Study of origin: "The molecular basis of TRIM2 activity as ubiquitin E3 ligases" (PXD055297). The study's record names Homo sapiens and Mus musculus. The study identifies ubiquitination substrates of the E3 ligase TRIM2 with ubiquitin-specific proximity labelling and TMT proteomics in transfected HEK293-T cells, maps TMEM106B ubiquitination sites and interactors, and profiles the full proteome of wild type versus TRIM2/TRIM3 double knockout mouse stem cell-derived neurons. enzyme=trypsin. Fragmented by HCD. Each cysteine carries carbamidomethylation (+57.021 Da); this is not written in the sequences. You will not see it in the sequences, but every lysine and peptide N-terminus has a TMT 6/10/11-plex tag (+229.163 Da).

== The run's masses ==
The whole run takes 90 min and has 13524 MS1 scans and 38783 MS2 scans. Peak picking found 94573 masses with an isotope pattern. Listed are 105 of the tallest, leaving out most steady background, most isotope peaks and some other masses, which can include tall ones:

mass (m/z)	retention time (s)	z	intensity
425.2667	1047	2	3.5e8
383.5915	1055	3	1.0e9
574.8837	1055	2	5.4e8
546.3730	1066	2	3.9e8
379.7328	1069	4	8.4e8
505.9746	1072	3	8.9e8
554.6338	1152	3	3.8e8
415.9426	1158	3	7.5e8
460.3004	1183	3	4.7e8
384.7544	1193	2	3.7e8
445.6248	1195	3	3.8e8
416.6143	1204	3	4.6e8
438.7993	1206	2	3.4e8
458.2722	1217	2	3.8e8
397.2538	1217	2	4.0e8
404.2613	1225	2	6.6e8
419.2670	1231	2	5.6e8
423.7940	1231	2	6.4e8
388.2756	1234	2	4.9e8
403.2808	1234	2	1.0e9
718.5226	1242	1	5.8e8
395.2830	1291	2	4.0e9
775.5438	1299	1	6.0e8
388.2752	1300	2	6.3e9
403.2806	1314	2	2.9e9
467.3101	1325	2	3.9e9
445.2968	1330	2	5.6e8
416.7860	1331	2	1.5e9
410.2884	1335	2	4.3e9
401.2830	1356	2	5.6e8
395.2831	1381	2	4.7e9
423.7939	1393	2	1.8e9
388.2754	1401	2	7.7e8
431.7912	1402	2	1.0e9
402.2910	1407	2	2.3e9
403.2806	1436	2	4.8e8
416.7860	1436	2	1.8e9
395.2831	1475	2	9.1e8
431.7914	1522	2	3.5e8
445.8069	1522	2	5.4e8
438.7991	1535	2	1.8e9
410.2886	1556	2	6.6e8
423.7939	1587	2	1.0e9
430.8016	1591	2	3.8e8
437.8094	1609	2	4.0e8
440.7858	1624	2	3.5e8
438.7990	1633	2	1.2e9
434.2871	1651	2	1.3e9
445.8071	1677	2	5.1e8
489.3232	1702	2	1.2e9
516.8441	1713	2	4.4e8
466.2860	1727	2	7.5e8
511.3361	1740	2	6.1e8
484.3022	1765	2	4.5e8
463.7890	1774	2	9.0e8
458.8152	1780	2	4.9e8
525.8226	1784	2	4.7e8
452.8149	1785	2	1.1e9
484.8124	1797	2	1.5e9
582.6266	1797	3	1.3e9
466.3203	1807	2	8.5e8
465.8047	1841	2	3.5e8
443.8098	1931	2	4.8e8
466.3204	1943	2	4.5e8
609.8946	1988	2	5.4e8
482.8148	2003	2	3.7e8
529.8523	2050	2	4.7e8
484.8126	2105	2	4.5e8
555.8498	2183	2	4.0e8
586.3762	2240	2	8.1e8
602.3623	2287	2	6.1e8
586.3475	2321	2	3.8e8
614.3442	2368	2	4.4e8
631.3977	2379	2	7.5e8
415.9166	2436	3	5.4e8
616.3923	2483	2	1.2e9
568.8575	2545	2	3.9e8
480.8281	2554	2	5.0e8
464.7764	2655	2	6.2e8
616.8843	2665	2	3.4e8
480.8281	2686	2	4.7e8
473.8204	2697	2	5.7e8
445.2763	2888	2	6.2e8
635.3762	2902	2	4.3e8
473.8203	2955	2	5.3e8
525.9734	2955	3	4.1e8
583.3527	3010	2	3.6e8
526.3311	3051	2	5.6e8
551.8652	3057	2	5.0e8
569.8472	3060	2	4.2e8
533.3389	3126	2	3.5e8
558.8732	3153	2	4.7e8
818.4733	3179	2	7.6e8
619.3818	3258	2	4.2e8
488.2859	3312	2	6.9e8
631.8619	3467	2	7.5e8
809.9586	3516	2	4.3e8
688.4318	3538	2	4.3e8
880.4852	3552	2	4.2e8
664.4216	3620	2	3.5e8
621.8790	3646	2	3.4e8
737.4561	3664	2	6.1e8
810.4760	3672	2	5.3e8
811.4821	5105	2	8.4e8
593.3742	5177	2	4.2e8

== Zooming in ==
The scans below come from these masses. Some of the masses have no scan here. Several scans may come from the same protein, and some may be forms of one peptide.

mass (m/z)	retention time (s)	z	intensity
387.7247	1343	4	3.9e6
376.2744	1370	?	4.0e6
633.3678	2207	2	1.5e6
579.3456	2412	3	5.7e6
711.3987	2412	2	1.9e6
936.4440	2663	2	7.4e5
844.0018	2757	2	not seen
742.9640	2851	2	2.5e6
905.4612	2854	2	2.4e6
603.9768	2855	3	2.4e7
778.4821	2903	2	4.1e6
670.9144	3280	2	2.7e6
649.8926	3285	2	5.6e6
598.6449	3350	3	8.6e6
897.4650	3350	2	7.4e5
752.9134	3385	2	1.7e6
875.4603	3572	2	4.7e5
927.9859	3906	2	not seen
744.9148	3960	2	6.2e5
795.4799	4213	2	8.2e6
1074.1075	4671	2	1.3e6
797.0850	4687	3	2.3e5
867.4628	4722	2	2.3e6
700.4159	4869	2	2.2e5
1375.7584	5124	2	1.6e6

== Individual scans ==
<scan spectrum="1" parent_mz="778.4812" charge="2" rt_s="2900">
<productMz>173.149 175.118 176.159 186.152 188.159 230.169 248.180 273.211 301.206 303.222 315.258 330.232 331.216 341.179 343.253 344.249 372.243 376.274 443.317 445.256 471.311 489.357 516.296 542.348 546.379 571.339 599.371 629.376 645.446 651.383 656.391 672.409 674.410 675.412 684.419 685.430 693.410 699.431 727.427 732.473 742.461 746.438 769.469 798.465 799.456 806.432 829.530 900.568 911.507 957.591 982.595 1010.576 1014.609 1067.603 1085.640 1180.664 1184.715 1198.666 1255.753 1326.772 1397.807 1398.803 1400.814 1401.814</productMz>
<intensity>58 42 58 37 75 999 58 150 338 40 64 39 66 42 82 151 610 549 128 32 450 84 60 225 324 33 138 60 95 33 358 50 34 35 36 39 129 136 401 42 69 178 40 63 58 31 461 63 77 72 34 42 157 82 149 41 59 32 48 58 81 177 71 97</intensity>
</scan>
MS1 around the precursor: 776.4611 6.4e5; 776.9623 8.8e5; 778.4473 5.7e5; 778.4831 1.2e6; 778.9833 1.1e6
Best hit: AAVAGGAPSVGIK
Estimated confidence: 0.99
Identified fragments:
230.169	tag ion
273.211	a1
301.206	b1
341.179	internal PSVG
344.249	a2
372.243	b2
376.274	y1
443.317	a3
471.311	b3
489.357	y2
542.348	b4
546.379	y3
599.371	b5
645.446	y4
656.391	b6
699.431	a7
727.427	b7
732.473	y5
769.469	prec-H2O^2
829.530	y6
900.568	y7
911.507	b9
957.591	y8
1010.576	b10
1014.609	y9
1067.603	b11
1085.640	y10
1184.715	y11
1255.753	y12

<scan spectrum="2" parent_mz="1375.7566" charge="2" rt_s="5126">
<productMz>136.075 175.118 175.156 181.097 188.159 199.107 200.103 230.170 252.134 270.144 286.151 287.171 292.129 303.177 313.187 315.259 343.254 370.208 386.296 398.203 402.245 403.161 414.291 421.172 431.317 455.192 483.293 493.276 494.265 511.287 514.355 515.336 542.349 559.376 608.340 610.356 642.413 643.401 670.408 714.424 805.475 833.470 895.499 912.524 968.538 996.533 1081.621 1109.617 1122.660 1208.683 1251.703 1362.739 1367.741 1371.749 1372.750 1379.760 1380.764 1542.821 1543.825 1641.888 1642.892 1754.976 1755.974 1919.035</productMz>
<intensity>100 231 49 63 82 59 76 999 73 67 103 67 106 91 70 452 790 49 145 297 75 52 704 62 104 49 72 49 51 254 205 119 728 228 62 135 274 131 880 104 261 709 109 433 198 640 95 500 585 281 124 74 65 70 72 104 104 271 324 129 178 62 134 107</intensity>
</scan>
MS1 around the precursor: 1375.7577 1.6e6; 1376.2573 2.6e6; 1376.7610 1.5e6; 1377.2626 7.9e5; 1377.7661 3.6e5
Best hit: LAQQYYLVYQEPIPTAQLVQR
Estimated confidence: 0.99
Identified fragments:
136.075	immonium Y
175.118	y1
181.097	internal PT-H2O
199.107	internal PT
200.103	internal AQ
230.170	tag ion
252.134	internal PTA-H2O
270.144	internal PTA
286.151	y2-NH3
292.129	internal QY
303.177	y2
313.187	internal AQL
315.259	a1
343.254	b1
386.296	a2
398.203	internal PTAQ
402.245	y3
403.161	internal YQE-H2O
414.291	b2
421.172	internal YQE
455.192	internal QYY
511.287	internal PTAQL
514.355	a3
542.349	b3
608.340	internal PIPTAQ
610.356	internal PTAQLV
642.413	a4
670.408	b4
714.424	y6
805.475	a5
833.470	b5
895.499	y8-NH3
912.524	y8
968.538	a6
996.533	b6
1081.621	a7
1109.617	b7
1122.660	y10
1208.683	b8
1251.703	y11
1362.739	y12-NH3
1371.749	b9
1372.750	b9 M+1
1379.760	y12
1380.764	y12 M+1
1542.821	y13
1543.825	y13 M+1
1641.888	y14
1642.892	y14 M+1
1754.976	y15

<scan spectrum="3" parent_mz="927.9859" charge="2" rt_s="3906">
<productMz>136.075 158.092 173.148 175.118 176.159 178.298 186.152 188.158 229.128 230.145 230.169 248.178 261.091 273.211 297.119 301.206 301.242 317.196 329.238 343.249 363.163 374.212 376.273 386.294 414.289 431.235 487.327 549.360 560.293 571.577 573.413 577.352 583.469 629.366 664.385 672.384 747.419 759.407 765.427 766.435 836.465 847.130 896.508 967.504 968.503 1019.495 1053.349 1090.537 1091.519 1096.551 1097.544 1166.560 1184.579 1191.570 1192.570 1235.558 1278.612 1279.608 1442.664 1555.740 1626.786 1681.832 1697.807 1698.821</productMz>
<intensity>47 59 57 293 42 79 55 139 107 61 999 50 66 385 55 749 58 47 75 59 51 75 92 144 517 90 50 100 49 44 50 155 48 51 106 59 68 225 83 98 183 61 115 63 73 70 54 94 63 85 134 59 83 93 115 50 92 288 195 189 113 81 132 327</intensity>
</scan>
Best hit: ALYSTAMESIQGGAAR
Estimated confidence: 0.99
Identified fragments:
136.075	immonium Y
158.092	y1-NH3
175.118	y1
229.128	y2-NH3
230.169	tag ion
261.091	internal ME
273.211	a1
301.206	b1
317.196	y3
374.212	y4
386.294	a2
414.289	b2
431.235	y5
549.360	a3
577.352	b3
664.385	b4
672.384	y7
747.419	b5-H2O
759.407	y8
765.427	b5
836.465	b6
967.504	b7
968.503	b7 M+1
1019.495	y10
1090.537	y11
1096.551	b8
1191.570	y12
1192.570	y12 M+1
1278.612	y13

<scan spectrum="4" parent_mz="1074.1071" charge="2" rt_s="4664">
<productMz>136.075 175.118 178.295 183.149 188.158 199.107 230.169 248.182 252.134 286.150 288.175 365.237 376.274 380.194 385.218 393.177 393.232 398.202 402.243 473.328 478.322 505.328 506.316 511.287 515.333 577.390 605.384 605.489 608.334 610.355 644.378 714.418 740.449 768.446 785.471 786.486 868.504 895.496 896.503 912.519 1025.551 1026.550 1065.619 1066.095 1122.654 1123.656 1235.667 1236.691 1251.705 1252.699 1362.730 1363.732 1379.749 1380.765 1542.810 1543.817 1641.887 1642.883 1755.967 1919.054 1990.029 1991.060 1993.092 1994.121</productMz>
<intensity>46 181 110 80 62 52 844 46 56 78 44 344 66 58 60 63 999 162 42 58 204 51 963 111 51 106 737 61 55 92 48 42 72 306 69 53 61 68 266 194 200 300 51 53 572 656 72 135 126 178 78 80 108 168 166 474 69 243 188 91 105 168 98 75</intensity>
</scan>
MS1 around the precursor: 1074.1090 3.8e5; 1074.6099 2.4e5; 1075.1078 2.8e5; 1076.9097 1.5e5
Against scan 2, this peptide measures about 603.30 Da lighter. Shared peaks include that scan's y3, y6, y8, y10, y11, y12, y13 and y14. Shifted by that mass: scan 2's b6 to 393.232 (b1 here), b7 to 506.316 (b2 here), b8 to 605.384 (b3 here), b9 to 768.446 (b4 here).
Best hit: YLVYQEPIPTAQLVQR
Estimated confidence: 0.99
Identified fragments:
136.075	immonium Y
175.118	y1
199.107	internal PT
230.169	tag ion
286.150	y2-NH3
365.237	a1
385.218	y3-NH3
393.232	b1
398.202	internal PTAQ
402.243	y3
478.322	a2
506.316	b2
511.287	internal PTAQL
515.333	y4
577.390	a3
605.384	b3
608.334	internal PIPTAQ
610.355	internal PTAQLV
714.418	y6
740.449	a4
768.446	b4
868.504	a5
895.496	y8-NH3
896.503	b5
912.519	y8
1025.551	b6
1122.654	y10
1123.656	y10 M+1
1235.667	b8
1251.705	y11
1252.699	y11 M+1
1362.730	y12-NH3
1363.732	y12-NH3 M+1
1379.749	y12
1542.810	y13
1641.887	y14

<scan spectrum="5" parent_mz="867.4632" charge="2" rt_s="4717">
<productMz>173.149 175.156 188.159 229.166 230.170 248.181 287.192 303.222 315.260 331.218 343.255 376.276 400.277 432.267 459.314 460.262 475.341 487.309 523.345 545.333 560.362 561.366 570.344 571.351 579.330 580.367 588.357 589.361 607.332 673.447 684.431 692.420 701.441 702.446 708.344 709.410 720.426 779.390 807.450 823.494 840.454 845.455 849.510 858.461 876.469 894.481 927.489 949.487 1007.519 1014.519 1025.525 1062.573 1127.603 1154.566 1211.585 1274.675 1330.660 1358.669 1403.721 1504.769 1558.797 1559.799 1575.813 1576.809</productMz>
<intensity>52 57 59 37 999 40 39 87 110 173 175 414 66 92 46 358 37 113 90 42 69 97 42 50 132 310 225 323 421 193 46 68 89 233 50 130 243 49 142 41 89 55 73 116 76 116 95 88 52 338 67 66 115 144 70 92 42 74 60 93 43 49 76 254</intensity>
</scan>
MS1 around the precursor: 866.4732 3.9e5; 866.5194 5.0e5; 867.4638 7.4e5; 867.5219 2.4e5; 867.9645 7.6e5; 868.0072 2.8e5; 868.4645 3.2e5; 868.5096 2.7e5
Best hit: TEFISSMEGFK
Estimated confidence: 0.99
Identified fragments:
230.170	tag ion
303.222	a1
331.218	b1
376.276	y1
432.267	a2
460.262	b2
523.345	y2
579.330	a3
580.367	y3
607.332	b3
692.420	a4
709.410	y4
720.426	b4
807.450	b5
840.454	y5
858.461	prec-H2O^2
876.469	b6-H2O
894.481	b6
927.489	y6
1007.519	b7-H2O
1014.519	y7
1025.525	b7
1127.603	y8
1154.566	b8
1211.585	b9
1274.675	y9
1330.660	a10
1358.669	b10
1403.721	y10

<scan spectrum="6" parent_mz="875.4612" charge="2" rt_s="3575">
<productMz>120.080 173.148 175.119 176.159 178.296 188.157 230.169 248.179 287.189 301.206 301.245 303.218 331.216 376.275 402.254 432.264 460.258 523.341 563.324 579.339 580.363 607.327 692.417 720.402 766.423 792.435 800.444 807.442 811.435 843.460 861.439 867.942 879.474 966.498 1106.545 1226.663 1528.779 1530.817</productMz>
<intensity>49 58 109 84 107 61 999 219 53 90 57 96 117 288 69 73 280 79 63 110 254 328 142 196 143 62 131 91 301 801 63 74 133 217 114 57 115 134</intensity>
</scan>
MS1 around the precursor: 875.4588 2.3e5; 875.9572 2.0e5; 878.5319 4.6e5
Compared with scan 5, this peptide measures about 16.00 Da heavier. Shared peaks include scan 5's b1, b2, b3, b5, y1, y2 and y3.
Best hit: TEFISSM[Oxidation]EGFK
Estimated confidence: 0.99
Identified fragments:
120.080	immonium F
230.169	tag ion
303.218	a1
331.216	b1
376.275	y1
432.264	a2
460.258	b2
523.341	y2
580.363	y3
607.327	b3
807.442	b5
843.460	prec-CH4SO^2
879.474	y6-CH4SO
1106.545	b8-CH4SO
1226.663	y9-CH4SO

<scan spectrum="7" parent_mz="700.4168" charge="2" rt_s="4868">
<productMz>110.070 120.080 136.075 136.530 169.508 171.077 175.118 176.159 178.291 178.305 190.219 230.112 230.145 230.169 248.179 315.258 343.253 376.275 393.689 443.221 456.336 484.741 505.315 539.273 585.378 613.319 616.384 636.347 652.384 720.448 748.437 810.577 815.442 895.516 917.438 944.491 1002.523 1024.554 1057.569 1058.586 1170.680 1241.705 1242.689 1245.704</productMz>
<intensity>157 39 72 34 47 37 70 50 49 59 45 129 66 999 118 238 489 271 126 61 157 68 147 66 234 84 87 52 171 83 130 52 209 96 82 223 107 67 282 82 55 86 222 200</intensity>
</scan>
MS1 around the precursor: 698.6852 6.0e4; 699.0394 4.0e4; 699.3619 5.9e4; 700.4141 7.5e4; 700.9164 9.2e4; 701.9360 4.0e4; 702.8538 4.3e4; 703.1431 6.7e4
Best hit: IIEYFEK
Estimated confidence: 0.99
Identified fragments:
120.080	immonium F
136.075	immonium Y
230.169	tag ion
315.258	a1
343.253	b1
376.275	y1
456.336	b2
505.315	y2
585.378	b3
652.384	y3
720.448	a4
748.437	b4
815.442	y4
895.516	b5
944.491	y5
1024.554	b6
1057.569	y6

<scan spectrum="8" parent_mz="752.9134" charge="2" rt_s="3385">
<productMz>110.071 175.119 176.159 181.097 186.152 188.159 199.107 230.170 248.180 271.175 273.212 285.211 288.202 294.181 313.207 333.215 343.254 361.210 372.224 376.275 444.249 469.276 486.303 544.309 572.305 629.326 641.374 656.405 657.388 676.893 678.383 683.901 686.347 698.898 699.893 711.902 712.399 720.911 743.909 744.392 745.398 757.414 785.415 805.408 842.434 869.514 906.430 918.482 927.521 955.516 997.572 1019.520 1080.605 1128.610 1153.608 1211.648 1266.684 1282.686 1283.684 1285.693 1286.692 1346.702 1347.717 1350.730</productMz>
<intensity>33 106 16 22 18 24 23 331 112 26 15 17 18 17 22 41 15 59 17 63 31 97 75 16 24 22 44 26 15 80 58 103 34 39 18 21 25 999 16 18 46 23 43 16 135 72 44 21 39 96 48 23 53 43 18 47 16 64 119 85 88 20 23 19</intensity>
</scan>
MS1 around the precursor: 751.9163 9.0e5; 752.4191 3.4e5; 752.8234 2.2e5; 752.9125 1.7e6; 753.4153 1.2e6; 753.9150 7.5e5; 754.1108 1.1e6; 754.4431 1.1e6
Best hit: M[Oxidation]MQGGVGIPTIR
Estimated confidence: 0.60
Alternatives: MM[Oxidation]QGGVGIPTIR (0.40)
The site of the modification is ambiguous.
Identified fragments, taking the likeliest candidate:
175.119	y1
230.170	tag ion
271.175	y2-NH3
288.202	y2
372.224	y3-NH3
444.249	b2-CH4SO
469.276	y4-NH3
486.303	y4
572.305	b3-CH4SO
629.326	b4-CH4SO
656.405	y6
686.347	b5-CH4SO
720.911	prec-CH4SO^2
743.909	prec-H2O^2
744.392	prec-NH3^2
785.415	b6-CH4SO
842.434	b7-CH4SO
869.514	y9
906.430	b7
955.516	b8-CH4SO
997.572	y10
1019.520	b8
1128.610	y11

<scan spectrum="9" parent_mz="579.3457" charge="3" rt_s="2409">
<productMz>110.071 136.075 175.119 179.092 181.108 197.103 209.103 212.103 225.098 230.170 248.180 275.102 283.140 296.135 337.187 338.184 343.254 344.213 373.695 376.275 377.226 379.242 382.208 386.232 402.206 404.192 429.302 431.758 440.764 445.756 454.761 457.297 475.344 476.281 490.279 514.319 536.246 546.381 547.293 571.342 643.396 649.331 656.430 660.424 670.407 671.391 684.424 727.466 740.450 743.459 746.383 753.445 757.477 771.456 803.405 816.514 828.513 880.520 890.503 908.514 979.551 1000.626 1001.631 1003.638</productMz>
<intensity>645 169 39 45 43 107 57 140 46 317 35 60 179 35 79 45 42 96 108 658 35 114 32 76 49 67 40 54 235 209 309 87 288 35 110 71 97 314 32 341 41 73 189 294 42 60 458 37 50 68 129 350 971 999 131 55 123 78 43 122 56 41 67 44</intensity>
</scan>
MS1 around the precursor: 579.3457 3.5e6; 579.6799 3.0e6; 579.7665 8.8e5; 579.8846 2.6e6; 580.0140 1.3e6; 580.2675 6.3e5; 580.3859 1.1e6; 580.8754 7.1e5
Best hit: NLGGISHAPNAVK
Estimated confidence: 0.99
Identified fragments:
110.071	immonium H
181.108	internal HA-CO
197.103	internal SH-CO
209.103	internal HA
212.103	internal PN
225.098	internal SH
230.170	tag ion
283.140	internal APN
296.135	internal SHA
338.184	internal ISH
344.213	b1
376.275	y1
379.242	y5^2
382.208	internal PNAV
429.302	a2
445.756	b7-H2O^2
454.761	b7^2
457.297	b2
475.344	y2
490.279	b8^2
514.319	b3
546.381	y3
571.342	b4
643.396	y4-NH3
656.430	a5
660.424	y4
684.424	b5
740.450	y5-NH3
743.459	a6
753.445	b6-H2O
757.477	y5
771.456	b6
828.513	y6
880.520	a7
890.503	b7-H2O
908.514	b7
979.551	b8

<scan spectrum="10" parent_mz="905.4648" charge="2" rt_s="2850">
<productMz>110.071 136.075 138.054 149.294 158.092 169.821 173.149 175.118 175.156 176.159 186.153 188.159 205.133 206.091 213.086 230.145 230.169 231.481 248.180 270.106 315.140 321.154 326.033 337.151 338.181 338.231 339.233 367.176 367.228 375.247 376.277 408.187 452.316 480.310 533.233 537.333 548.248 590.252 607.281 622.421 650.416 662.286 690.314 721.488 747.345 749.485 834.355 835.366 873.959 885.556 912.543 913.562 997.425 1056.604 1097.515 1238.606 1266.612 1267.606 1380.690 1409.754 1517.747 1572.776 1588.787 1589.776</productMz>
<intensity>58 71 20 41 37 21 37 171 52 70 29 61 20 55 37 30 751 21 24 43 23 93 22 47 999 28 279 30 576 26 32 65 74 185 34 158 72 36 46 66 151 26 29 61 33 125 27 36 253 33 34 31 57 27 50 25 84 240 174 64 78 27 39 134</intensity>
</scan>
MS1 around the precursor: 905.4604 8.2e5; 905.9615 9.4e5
Best hit: HIGLVYSGM[Oxidation]GPDYR
Estimated confidence: 0.99
Identified fragments:
110.071	immonium H
136.075	immonium Y
158.092	y1-NH3
175.118	y1
213.086	internal PD
230.169	tag ion
270.106	internal GPD
321.154	y2-NH3
338.181	y2
339.233	a1
367.228	b1
452.316	a2
480.310	b2
533.233	y4-NH3
537.333	b3
590.252	y5-NH3
607.281	y5
622.421	a4
650.416	b4
690.314	y6-CH4SO
721.488	a5
749.485	b5
912.543	b6
1056.604	b8
1266.612	y12-CH4SO

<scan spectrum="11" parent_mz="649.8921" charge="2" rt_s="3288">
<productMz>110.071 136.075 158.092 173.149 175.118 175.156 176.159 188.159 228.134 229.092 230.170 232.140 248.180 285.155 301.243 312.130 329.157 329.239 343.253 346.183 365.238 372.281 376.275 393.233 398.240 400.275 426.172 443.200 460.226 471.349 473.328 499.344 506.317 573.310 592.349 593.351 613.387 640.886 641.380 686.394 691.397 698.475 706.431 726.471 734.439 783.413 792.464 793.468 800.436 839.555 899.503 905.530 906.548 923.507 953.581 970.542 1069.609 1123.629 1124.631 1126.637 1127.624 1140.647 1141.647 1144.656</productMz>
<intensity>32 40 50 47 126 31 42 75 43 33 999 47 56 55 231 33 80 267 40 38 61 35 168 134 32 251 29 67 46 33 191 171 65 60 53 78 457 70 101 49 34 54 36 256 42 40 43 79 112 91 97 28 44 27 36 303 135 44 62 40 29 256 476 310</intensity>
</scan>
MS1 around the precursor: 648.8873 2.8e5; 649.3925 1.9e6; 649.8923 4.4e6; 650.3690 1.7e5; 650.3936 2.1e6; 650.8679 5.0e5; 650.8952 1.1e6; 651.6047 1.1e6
Best hit: VAVNILNNGR
Estimated confidence: 0.99
Identified fragments:
158.092	y1-NH3
175.118	y1
228.134	internal NI
229.092	internal NN
230.170	tag ion
232.140	y2
285.155	internal AVN
301.243	a1
329.157	y3-NH3
329.239	b1
346.183	y3
372.281	a2
398.240	internal AVNI
400.275	b2
443.200	y4-NH3
460.226	y4
471.349	a3
499.344	b3
573.310	y5
613.387	b4
640.886	prec-H2O^2
641.380	prec-NH3^2
686.394	y6
698.475	a5
726.471	b5
783.413	y7-NH3
800.436	y7
839.555	b6
899.503	y8
970.542	y9
Probable second peptide in the scan: YISLSEK (2+), giving y1 376.275, b2 506.317, y3 592.349, b3 593.351, b4 706.431, y5 792.464, b5 793.468

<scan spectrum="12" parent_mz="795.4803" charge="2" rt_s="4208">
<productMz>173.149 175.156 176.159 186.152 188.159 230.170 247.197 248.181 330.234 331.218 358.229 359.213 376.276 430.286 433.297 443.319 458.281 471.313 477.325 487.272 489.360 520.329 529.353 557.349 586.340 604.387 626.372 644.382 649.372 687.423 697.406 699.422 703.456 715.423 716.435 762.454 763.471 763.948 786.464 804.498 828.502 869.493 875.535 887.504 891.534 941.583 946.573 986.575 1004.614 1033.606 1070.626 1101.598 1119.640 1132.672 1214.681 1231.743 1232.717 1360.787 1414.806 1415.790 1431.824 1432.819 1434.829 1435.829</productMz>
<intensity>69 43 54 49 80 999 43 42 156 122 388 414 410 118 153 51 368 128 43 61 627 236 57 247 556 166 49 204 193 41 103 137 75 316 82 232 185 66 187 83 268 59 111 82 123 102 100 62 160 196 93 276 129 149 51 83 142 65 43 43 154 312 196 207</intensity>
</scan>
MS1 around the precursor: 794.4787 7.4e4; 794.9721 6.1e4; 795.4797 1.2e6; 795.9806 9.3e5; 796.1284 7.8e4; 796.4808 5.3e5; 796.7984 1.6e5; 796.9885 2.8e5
Best hit: EVVSAIIESGK
Estimated confidence: 0.99
Identified fragments:
230.170	tag ion
331.218	a1
359.213	b1
376.276	y1
430.286	a2
433.297	y2
458.281	b2
520.329	y3
529.353	a3
557.349	b3
626.372	b4-H2O
644.382	b4
649.372	y4
687.423	a5
697.406	b5-H2O
715.423	b5
762.454	y5
828.502	b6
875.535	y6
941.583	b7
946.573	y7
1033.606	y8
1070.626	b8
1132.672	y9
1214.681	b10
1231.743	y10

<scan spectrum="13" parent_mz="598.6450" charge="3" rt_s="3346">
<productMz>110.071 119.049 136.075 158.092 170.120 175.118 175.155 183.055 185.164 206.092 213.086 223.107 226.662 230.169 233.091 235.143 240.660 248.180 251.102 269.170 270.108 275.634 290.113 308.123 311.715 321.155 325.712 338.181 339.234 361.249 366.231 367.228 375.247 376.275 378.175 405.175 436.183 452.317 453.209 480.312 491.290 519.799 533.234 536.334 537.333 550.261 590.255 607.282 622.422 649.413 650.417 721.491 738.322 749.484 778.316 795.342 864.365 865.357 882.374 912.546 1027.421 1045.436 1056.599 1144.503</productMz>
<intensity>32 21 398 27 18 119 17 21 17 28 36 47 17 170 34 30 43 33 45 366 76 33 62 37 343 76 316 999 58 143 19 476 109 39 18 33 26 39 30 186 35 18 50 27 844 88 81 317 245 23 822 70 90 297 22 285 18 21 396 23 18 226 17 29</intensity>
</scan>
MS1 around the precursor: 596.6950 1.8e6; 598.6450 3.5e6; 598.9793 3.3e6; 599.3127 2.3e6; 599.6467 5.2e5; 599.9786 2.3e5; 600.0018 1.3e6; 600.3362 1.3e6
Relative to scan 10, this peptide measures about 16.00 Da lighter. Shared peaks include that scan's b3, b4, b5, b6, b8, y1, y2 and y5.
Best hit: HIGLVYSGMGPDYR
Estimated confidence: 0.99
Identified fragments:
110.071	immonium H
136.075	immonium Y
158.092	y1-NH3
175.118	y1
213.086	internal PD
223.107	internal YS-CO
230.169	tag ion
233.091	internal YS-H2O
240.660	b2^2
251.102	internal YS
269.170	b3^2
270.108	internal GPD
275.634	y4^2
290.113	internal YSG-H2O
308.123	internal YSG
321.155	y2-NH3
325.712	b4^2
338.181	y2
339.234	a1
367.228	b1
375.247	b5^2
436.183	y3-NH3
452.317	a2
453.209	y3
480.312	b2
491.290	b7-H2O^2
519.799	b8-H2O^2
533.234	y4-NH3
537.333	b3
550.261	y4
590.255	y5-NH3
607.282	y5
622.422	a4
650.417	b4
721.491	a5
738.322	y6
749.484	b5
778.316	y7-NH3
795.342	y7
864.365	y8-H2O
882.374	y8
912.546	b6
1027.421	y9-H2O
1045.436	y9
1056.599	b8
1144.503	y10

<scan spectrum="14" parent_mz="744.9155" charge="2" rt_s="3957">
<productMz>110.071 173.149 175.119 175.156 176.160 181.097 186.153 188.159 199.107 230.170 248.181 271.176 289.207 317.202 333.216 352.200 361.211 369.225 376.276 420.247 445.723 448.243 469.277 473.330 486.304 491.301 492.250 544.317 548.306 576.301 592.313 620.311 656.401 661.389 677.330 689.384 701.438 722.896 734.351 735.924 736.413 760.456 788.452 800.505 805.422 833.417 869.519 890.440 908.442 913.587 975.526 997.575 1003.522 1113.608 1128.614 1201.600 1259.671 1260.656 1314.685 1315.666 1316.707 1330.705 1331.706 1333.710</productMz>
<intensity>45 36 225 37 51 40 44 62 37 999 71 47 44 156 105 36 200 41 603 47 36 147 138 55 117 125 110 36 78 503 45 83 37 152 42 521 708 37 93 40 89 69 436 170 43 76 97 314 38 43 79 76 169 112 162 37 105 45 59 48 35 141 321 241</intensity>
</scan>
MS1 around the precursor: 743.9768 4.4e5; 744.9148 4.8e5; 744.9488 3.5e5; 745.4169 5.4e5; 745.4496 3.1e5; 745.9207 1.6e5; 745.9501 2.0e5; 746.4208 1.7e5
Best hit: MMQGGVGIPTIR
Estimated confidence: 0.99
Identified fragments:
175.119	y1
230.170	tag ion
271.176	y2-NH3
333.216	a1
361.211	b1
469.277	y4-NH3
486.304	y4
492.250	b2
592.313	a3
620.311	b3
656.401	y6
677.330	b4
734.351	b5
805.422	a6
833.417	b6
869.519	y9
890.440	b7
975.526	a8
997.575	y10
1003.522	b8
1128.614	y11
Probable second peptide in the scan: SMQIVPLDK (2+), giving y1 376.276, b2 448.243, y2 491.301, b3 576.301, b4 689.384, y4 701.438, b5 788.452, y5 800.505, y6 913.587, b8 1113.608

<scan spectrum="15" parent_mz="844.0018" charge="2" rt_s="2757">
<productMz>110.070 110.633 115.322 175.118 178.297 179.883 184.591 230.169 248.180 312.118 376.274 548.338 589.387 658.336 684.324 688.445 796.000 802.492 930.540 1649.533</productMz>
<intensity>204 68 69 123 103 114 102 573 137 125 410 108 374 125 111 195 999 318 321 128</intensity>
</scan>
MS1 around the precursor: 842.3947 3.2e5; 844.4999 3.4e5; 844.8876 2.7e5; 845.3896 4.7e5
Best hit: unknown

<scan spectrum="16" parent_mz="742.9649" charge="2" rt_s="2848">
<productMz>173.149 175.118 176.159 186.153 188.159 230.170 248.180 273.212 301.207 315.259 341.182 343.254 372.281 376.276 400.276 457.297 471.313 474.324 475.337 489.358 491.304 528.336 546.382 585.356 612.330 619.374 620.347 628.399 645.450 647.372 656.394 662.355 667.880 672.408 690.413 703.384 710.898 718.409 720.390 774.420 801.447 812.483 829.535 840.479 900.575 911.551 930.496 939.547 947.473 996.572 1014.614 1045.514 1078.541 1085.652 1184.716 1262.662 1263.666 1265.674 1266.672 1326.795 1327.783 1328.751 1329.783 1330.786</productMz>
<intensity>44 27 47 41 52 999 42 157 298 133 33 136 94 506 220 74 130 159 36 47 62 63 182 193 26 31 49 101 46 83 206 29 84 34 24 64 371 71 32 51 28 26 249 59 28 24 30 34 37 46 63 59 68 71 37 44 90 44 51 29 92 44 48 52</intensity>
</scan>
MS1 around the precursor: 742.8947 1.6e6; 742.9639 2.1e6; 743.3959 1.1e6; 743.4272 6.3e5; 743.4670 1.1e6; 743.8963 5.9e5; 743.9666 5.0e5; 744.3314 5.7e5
Against scan 1, the neutral mass is about 71.03 Da lighter. Recurring here: scan 1's y2, y3, y4, y6, y7, y9, y10 and y11. Moved by the same mass: that scan's b3 to 400.276 (b2 here), b4 to 471.313 (b3 here), b5 to 528.336 (b4 here), b6 to 585.356 (b5 here), b7 to 656.394 (b6 here).
Best hit: AVAGGAPSVGIK
Estimated confidence: 0.99
Identified fragments:
230.170	tag ion
273.212	a1
301.207	b1
341.182	internal PSVG
372.281	a2
376.276	y1
400.276	b2
471.313	b3
489.358	y2
528.336	b4
546.382	y3
585.356	b5
628.399	a6
645.450	y4
656.394	b6
812.483	a8
829.535	y6
840.479	b8
900.575	y7
911.551	a9
939.547	b9
996.572	b10
1014.614	y9
1085.652	y10
1184.716	y11

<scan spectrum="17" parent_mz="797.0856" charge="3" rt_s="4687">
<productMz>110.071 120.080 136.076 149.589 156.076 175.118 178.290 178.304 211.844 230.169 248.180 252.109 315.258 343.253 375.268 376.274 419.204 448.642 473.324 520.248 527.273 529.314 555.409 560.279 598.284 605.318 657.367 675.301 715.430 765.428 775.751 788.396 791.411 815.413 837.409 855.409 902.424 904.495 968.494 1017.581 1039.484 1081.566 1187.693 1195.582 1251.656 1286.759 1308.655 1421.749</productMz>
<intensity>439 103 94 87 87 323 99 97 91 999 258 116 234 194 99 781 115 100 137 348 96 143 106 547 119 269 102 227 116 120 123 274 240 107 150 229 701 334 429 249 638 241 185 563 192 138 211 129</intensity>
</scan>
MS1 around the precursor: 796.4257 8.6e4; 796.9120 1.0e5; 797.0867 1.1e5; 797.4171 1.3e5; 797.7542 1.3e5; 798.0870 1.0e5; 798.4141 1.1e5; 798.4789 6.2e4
Best hit: IM[Oxidation]DYSLLLGVHNIDQQER
Estimated confidence: 0.99
Identified fragments:
110.071	immonium H
136.076	immonium Y
175.118	y1
230.169	tag ion
252.109	internal HN
315.258	a1
343.253	b1
520.248	y8^2
560.279	y4
598.284	y10^2
605.318	b3
675.301	y5
775.751	prec-CH4SO^3
788.396	y6
791.411	prec-NH3^3
837.409	b5-H2O
855.409	b5
902.424	y7
904.495	b6-CH4SO
968.494	b6
1017.581	b7-CH4SO
1039.484	y8
1081.566	b7
1195.582	y10
1286.759	b10-CH4SO
1308.655	y11
1421.749	y12

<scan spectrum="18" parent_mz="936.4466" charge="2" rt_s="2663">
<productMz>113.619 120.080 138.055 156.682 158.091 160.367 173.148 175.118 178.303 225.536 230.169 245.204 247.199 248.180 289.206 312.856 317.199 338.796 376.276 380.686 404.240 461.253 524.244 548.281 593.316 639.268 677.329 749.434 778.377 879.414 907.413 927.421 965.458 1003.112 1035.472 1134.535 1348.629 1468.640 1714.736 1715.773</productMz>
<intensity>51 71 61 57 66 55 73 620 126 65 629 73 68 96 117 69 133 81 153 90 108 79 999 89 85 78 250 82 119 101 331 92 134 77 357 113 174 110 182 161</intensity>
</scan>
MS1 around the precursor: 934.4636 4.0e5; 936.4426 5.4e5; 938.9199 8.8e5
Best hit: SSGSETEQVVDFSDR
Estimated confidence: 0.99
Identified fragments:
120.080	immonium F
158.091	y1-NH3
175.118	y1
230.169	tag ion
289.206	a1
317.199	b1
461.253	b3
524.244	y4
548.281	b4
639.268	y5
677.329	b5
778.377	b6
879.414	a7
907.413	b7
927.421	prec-H2O^2
965.458	y8
1035.472	b8
1134.535	b9
1348.629	b11
1468.640	y13

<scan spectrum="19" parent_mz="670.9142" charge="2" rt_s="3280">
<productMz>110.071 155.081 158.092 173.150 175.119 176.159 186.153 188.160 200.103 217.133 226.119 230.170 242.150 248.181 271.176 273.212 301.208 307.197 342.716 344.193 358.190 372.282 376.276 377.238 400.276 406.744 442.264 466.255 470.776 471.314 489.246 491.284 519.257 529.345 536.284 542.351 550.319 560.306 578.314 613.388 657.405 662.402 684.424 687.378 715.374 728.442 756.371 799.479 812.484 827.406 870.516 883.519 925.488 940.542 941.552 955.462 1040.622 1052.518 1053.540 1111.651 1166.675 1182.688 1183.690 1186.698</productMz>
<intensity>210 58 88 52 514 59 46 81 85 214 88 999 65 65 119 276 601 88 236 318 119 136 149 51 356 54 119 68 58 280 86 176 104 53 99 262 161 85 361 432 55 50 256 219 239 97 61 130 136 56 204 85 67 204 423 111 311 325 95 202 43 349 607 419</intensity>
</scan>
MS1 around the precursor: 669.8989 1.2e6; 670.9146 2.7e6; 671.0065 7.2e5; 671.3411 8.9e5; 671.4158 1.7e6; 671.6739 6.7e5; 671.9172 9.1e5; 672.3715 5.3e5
Best hit: AVAAAAQAGLLR
Estimated confidence: 0.99
Identified fragments:
158.092	y1-NH3
175.119	y1
200.103	internal AQ
230.170	tag ion
242.150	internal VAA
271.176	y2-NH3
273.212	a1
301.208	b1
372.282	a2
400.276	b2
471.314	b3
529.345	y5
542.351	b4
613.388	b5
657.405	y6
662.402	prec-NH3^2
684.424	b6
728.442	y7
799.479	y8
812.484	b7
870.516	y9
883.519	b8
940.542	b9
941.552	y10
1040.622	y11
Probable second peptide in the scan: FNSHPFPGAAGYPTYR (3+), giving b2 491.284, y4 536.284, b3 578.314, b4 715.374, y6 756.371, y7 827.406, y9 955.462, y10 1052.518

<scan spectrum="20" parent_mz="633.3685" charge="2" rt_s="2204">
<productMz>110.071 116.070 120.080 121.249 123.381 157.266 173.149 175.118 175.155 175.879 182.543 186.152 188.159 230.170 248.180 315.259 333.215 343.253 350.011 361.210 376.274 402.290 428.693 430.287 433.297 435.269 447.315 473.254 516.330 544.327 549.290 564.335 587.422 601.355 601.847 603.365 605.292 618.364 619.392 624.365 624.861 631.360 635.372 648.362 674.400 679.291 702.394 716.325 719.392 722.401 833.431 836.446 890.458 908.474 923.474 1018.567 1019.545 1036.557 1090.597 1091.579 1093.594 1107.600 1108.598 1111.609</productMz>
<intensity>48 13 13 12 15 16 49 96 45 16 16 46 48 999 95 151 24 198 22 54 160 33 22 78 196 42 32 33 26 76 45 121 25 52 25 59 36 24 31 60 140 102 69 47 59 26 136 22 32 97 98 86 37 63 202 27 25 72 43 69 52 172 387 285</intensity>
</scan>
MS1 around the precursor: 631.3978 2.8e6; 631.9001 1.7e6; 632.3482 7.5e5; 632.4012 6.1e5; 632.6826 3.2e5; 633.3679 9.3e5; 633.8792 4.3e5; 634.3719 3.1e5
Best hit: LSNSAMGK
Estimated confidence: 0.99
Identified fragments:
230.170	tag ion
315.259	a1
343.253	b1
376.274	y1
402.290	a2
430.287	b2
433.297	y2
516.330	a3
544.327	b3
564.335	y3
603.365	a4
624.365	prec-H2O^2
631.360	b4
635.372	y4
674.400	a5
702.394	b5
722.401	y5
833.431	b6
836.446	y6
890.458	b7
923.474	y7

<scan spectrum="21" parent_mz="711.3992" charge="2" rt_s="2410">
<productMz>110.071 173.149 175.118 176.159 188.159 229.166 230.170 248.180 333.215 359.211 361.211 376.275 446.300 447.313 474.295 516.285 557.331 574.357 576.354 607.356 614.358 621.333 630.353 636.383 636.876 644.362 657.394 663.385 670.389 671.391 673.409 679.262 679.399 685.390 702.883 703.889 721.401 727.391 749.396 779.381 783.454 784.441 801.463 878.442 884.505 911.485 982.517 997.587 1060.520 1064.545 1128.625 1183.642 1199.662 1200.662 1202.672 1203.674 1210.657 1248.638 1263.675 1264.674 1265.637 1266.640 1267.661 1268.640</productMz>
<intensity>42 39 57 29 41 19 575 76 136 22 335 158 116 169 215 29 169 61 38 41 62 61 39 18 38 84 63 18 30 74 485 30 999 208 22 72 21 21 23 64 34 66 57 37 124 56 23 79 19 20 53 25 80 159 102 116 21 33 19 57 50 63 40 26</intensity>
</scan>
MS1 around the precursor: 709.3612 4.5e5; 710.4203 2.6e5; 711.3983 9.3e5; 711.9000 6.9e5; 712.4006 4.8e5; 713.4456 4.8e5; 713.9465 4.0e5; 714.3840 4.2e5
Best hit: MLM[Oxidation]QPEAK
Estimated confidence: 0.99
Identified fragments:
230.170	tag ion
333.215	a1
361.211	b1
376.275	y1
446.300	a2
447.313	y2
474.295	b2
557.331	b3-CH4SO
576.354	y3
621.333	b3
673.409	y4
679.399	prec-CH4SO^2
685.390	b4-CH4SO
702.883	prec-NH3^2
749.396	b4
783.454	y5-H2O
784.441	y5-NH3
801.463	y5
884.505	y6-CH4SO
911.485	b6-CH4SO
982.517	b7-CH4SO
997.587	y7-CH4SO

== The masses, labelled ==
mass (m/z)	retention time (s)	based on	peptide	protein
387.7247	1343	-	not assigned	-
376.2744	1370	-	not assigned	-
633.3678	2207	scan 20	LSNSAMGK	Abcc4
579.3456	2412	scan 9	NLGGISHAPNAVK	Ggh
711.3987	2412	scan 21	MLM[Oxidation]QPEAK	Lancl2
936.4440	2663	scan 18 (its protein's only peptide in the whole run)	SSGSETEQVVDFSDR	Kat7 (rests on one peptide)
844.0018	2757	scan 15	not assigned	-
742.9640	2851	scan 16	AVAGGAPSVGIK	Psma2
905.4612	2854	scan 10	HIGLVYSGM[Oxidation]GPDYR	Psma2
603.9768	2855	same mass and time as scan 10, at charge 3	HIGLVYSGM[Oxidation]GPDYR	Psma2
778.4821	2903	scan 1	AAVAGGAPSVGIK	Psma2
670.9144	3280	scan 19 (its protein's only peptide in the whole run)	AVAAAAQAGLLR	Scamp2 (rests on one peptide)
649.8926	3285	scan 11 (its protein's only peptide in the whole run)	VAVNILNNGR	Acadvl (rests on one peptide)
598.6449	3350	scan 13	HIGLVYSGMGPDYR	Psma2
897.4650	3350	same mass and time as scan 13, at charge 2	HIGLVYSGMGPDYR	Psma2
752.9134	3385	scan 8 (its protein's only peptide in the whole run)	M[Oxidation]MQGGVGIPTIR (site uncertain)	Csnk1d (rests on one peptide)
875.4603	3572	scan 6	TEFISSM[Oxidation]EGFK	Ggh
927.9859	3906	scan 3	ALYSTAMESIQGGAAR	Pip5k1c
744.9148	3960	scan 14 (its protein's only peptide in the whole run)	MMQGGVGIPTIR	Csnk1d (rests on one peptide)
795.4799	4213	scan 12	EVVSAIIESGK	Lancl2
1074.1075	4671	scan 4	YLVYQEPIPTAQLVQR	Psma2
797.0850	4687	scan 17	IM[Oxidation]DYSLLLGVHNIDQQER	Pip5k1c
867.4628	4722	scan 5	TEFISSMEGFK	Ggh
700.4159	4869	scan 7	IIEYFEK	Abcc4
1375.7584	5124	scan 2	LAQQYYLVYQEPIPTAQLVQR	Psma2

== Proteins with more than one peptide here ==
- Scans 1, 2, 4, 10, 13 and 16: 5 peptides of Proteasome subunit alpha type-2 (Psma2, P49722). These scans cover residues 27-39, 71-84 and 93-113 of its 234 residues.
- Scans 3 and 17: 2 peptides of Phosphatidylinositol 4-phosphate 5-kinase type-1 gamma (Pip5k1c, O70161). These scans cover residues 314-331 and 352-367 of its 661 residues.
- Scans 5, 6 and 9: 2 peptides of Gamma-glutamyl hydrolase (Ggh, Q9Z0L8). These scans cover residues 224-234 and 253-265 of its 317 residues.
- Scans 7 and 20: 2 peptides of ATP-binding cassette sub-family C member 4 (Abcc4, E9Q236). These scans cover residues 116-122 and 181-188 of its 1325 residues.
- Scans 12 and 21: 2 peptides of LanC-like protein 2 (Lancl2, Q9JJK2). These scans cover residues 226-236 and 272-279 of its 450 residues.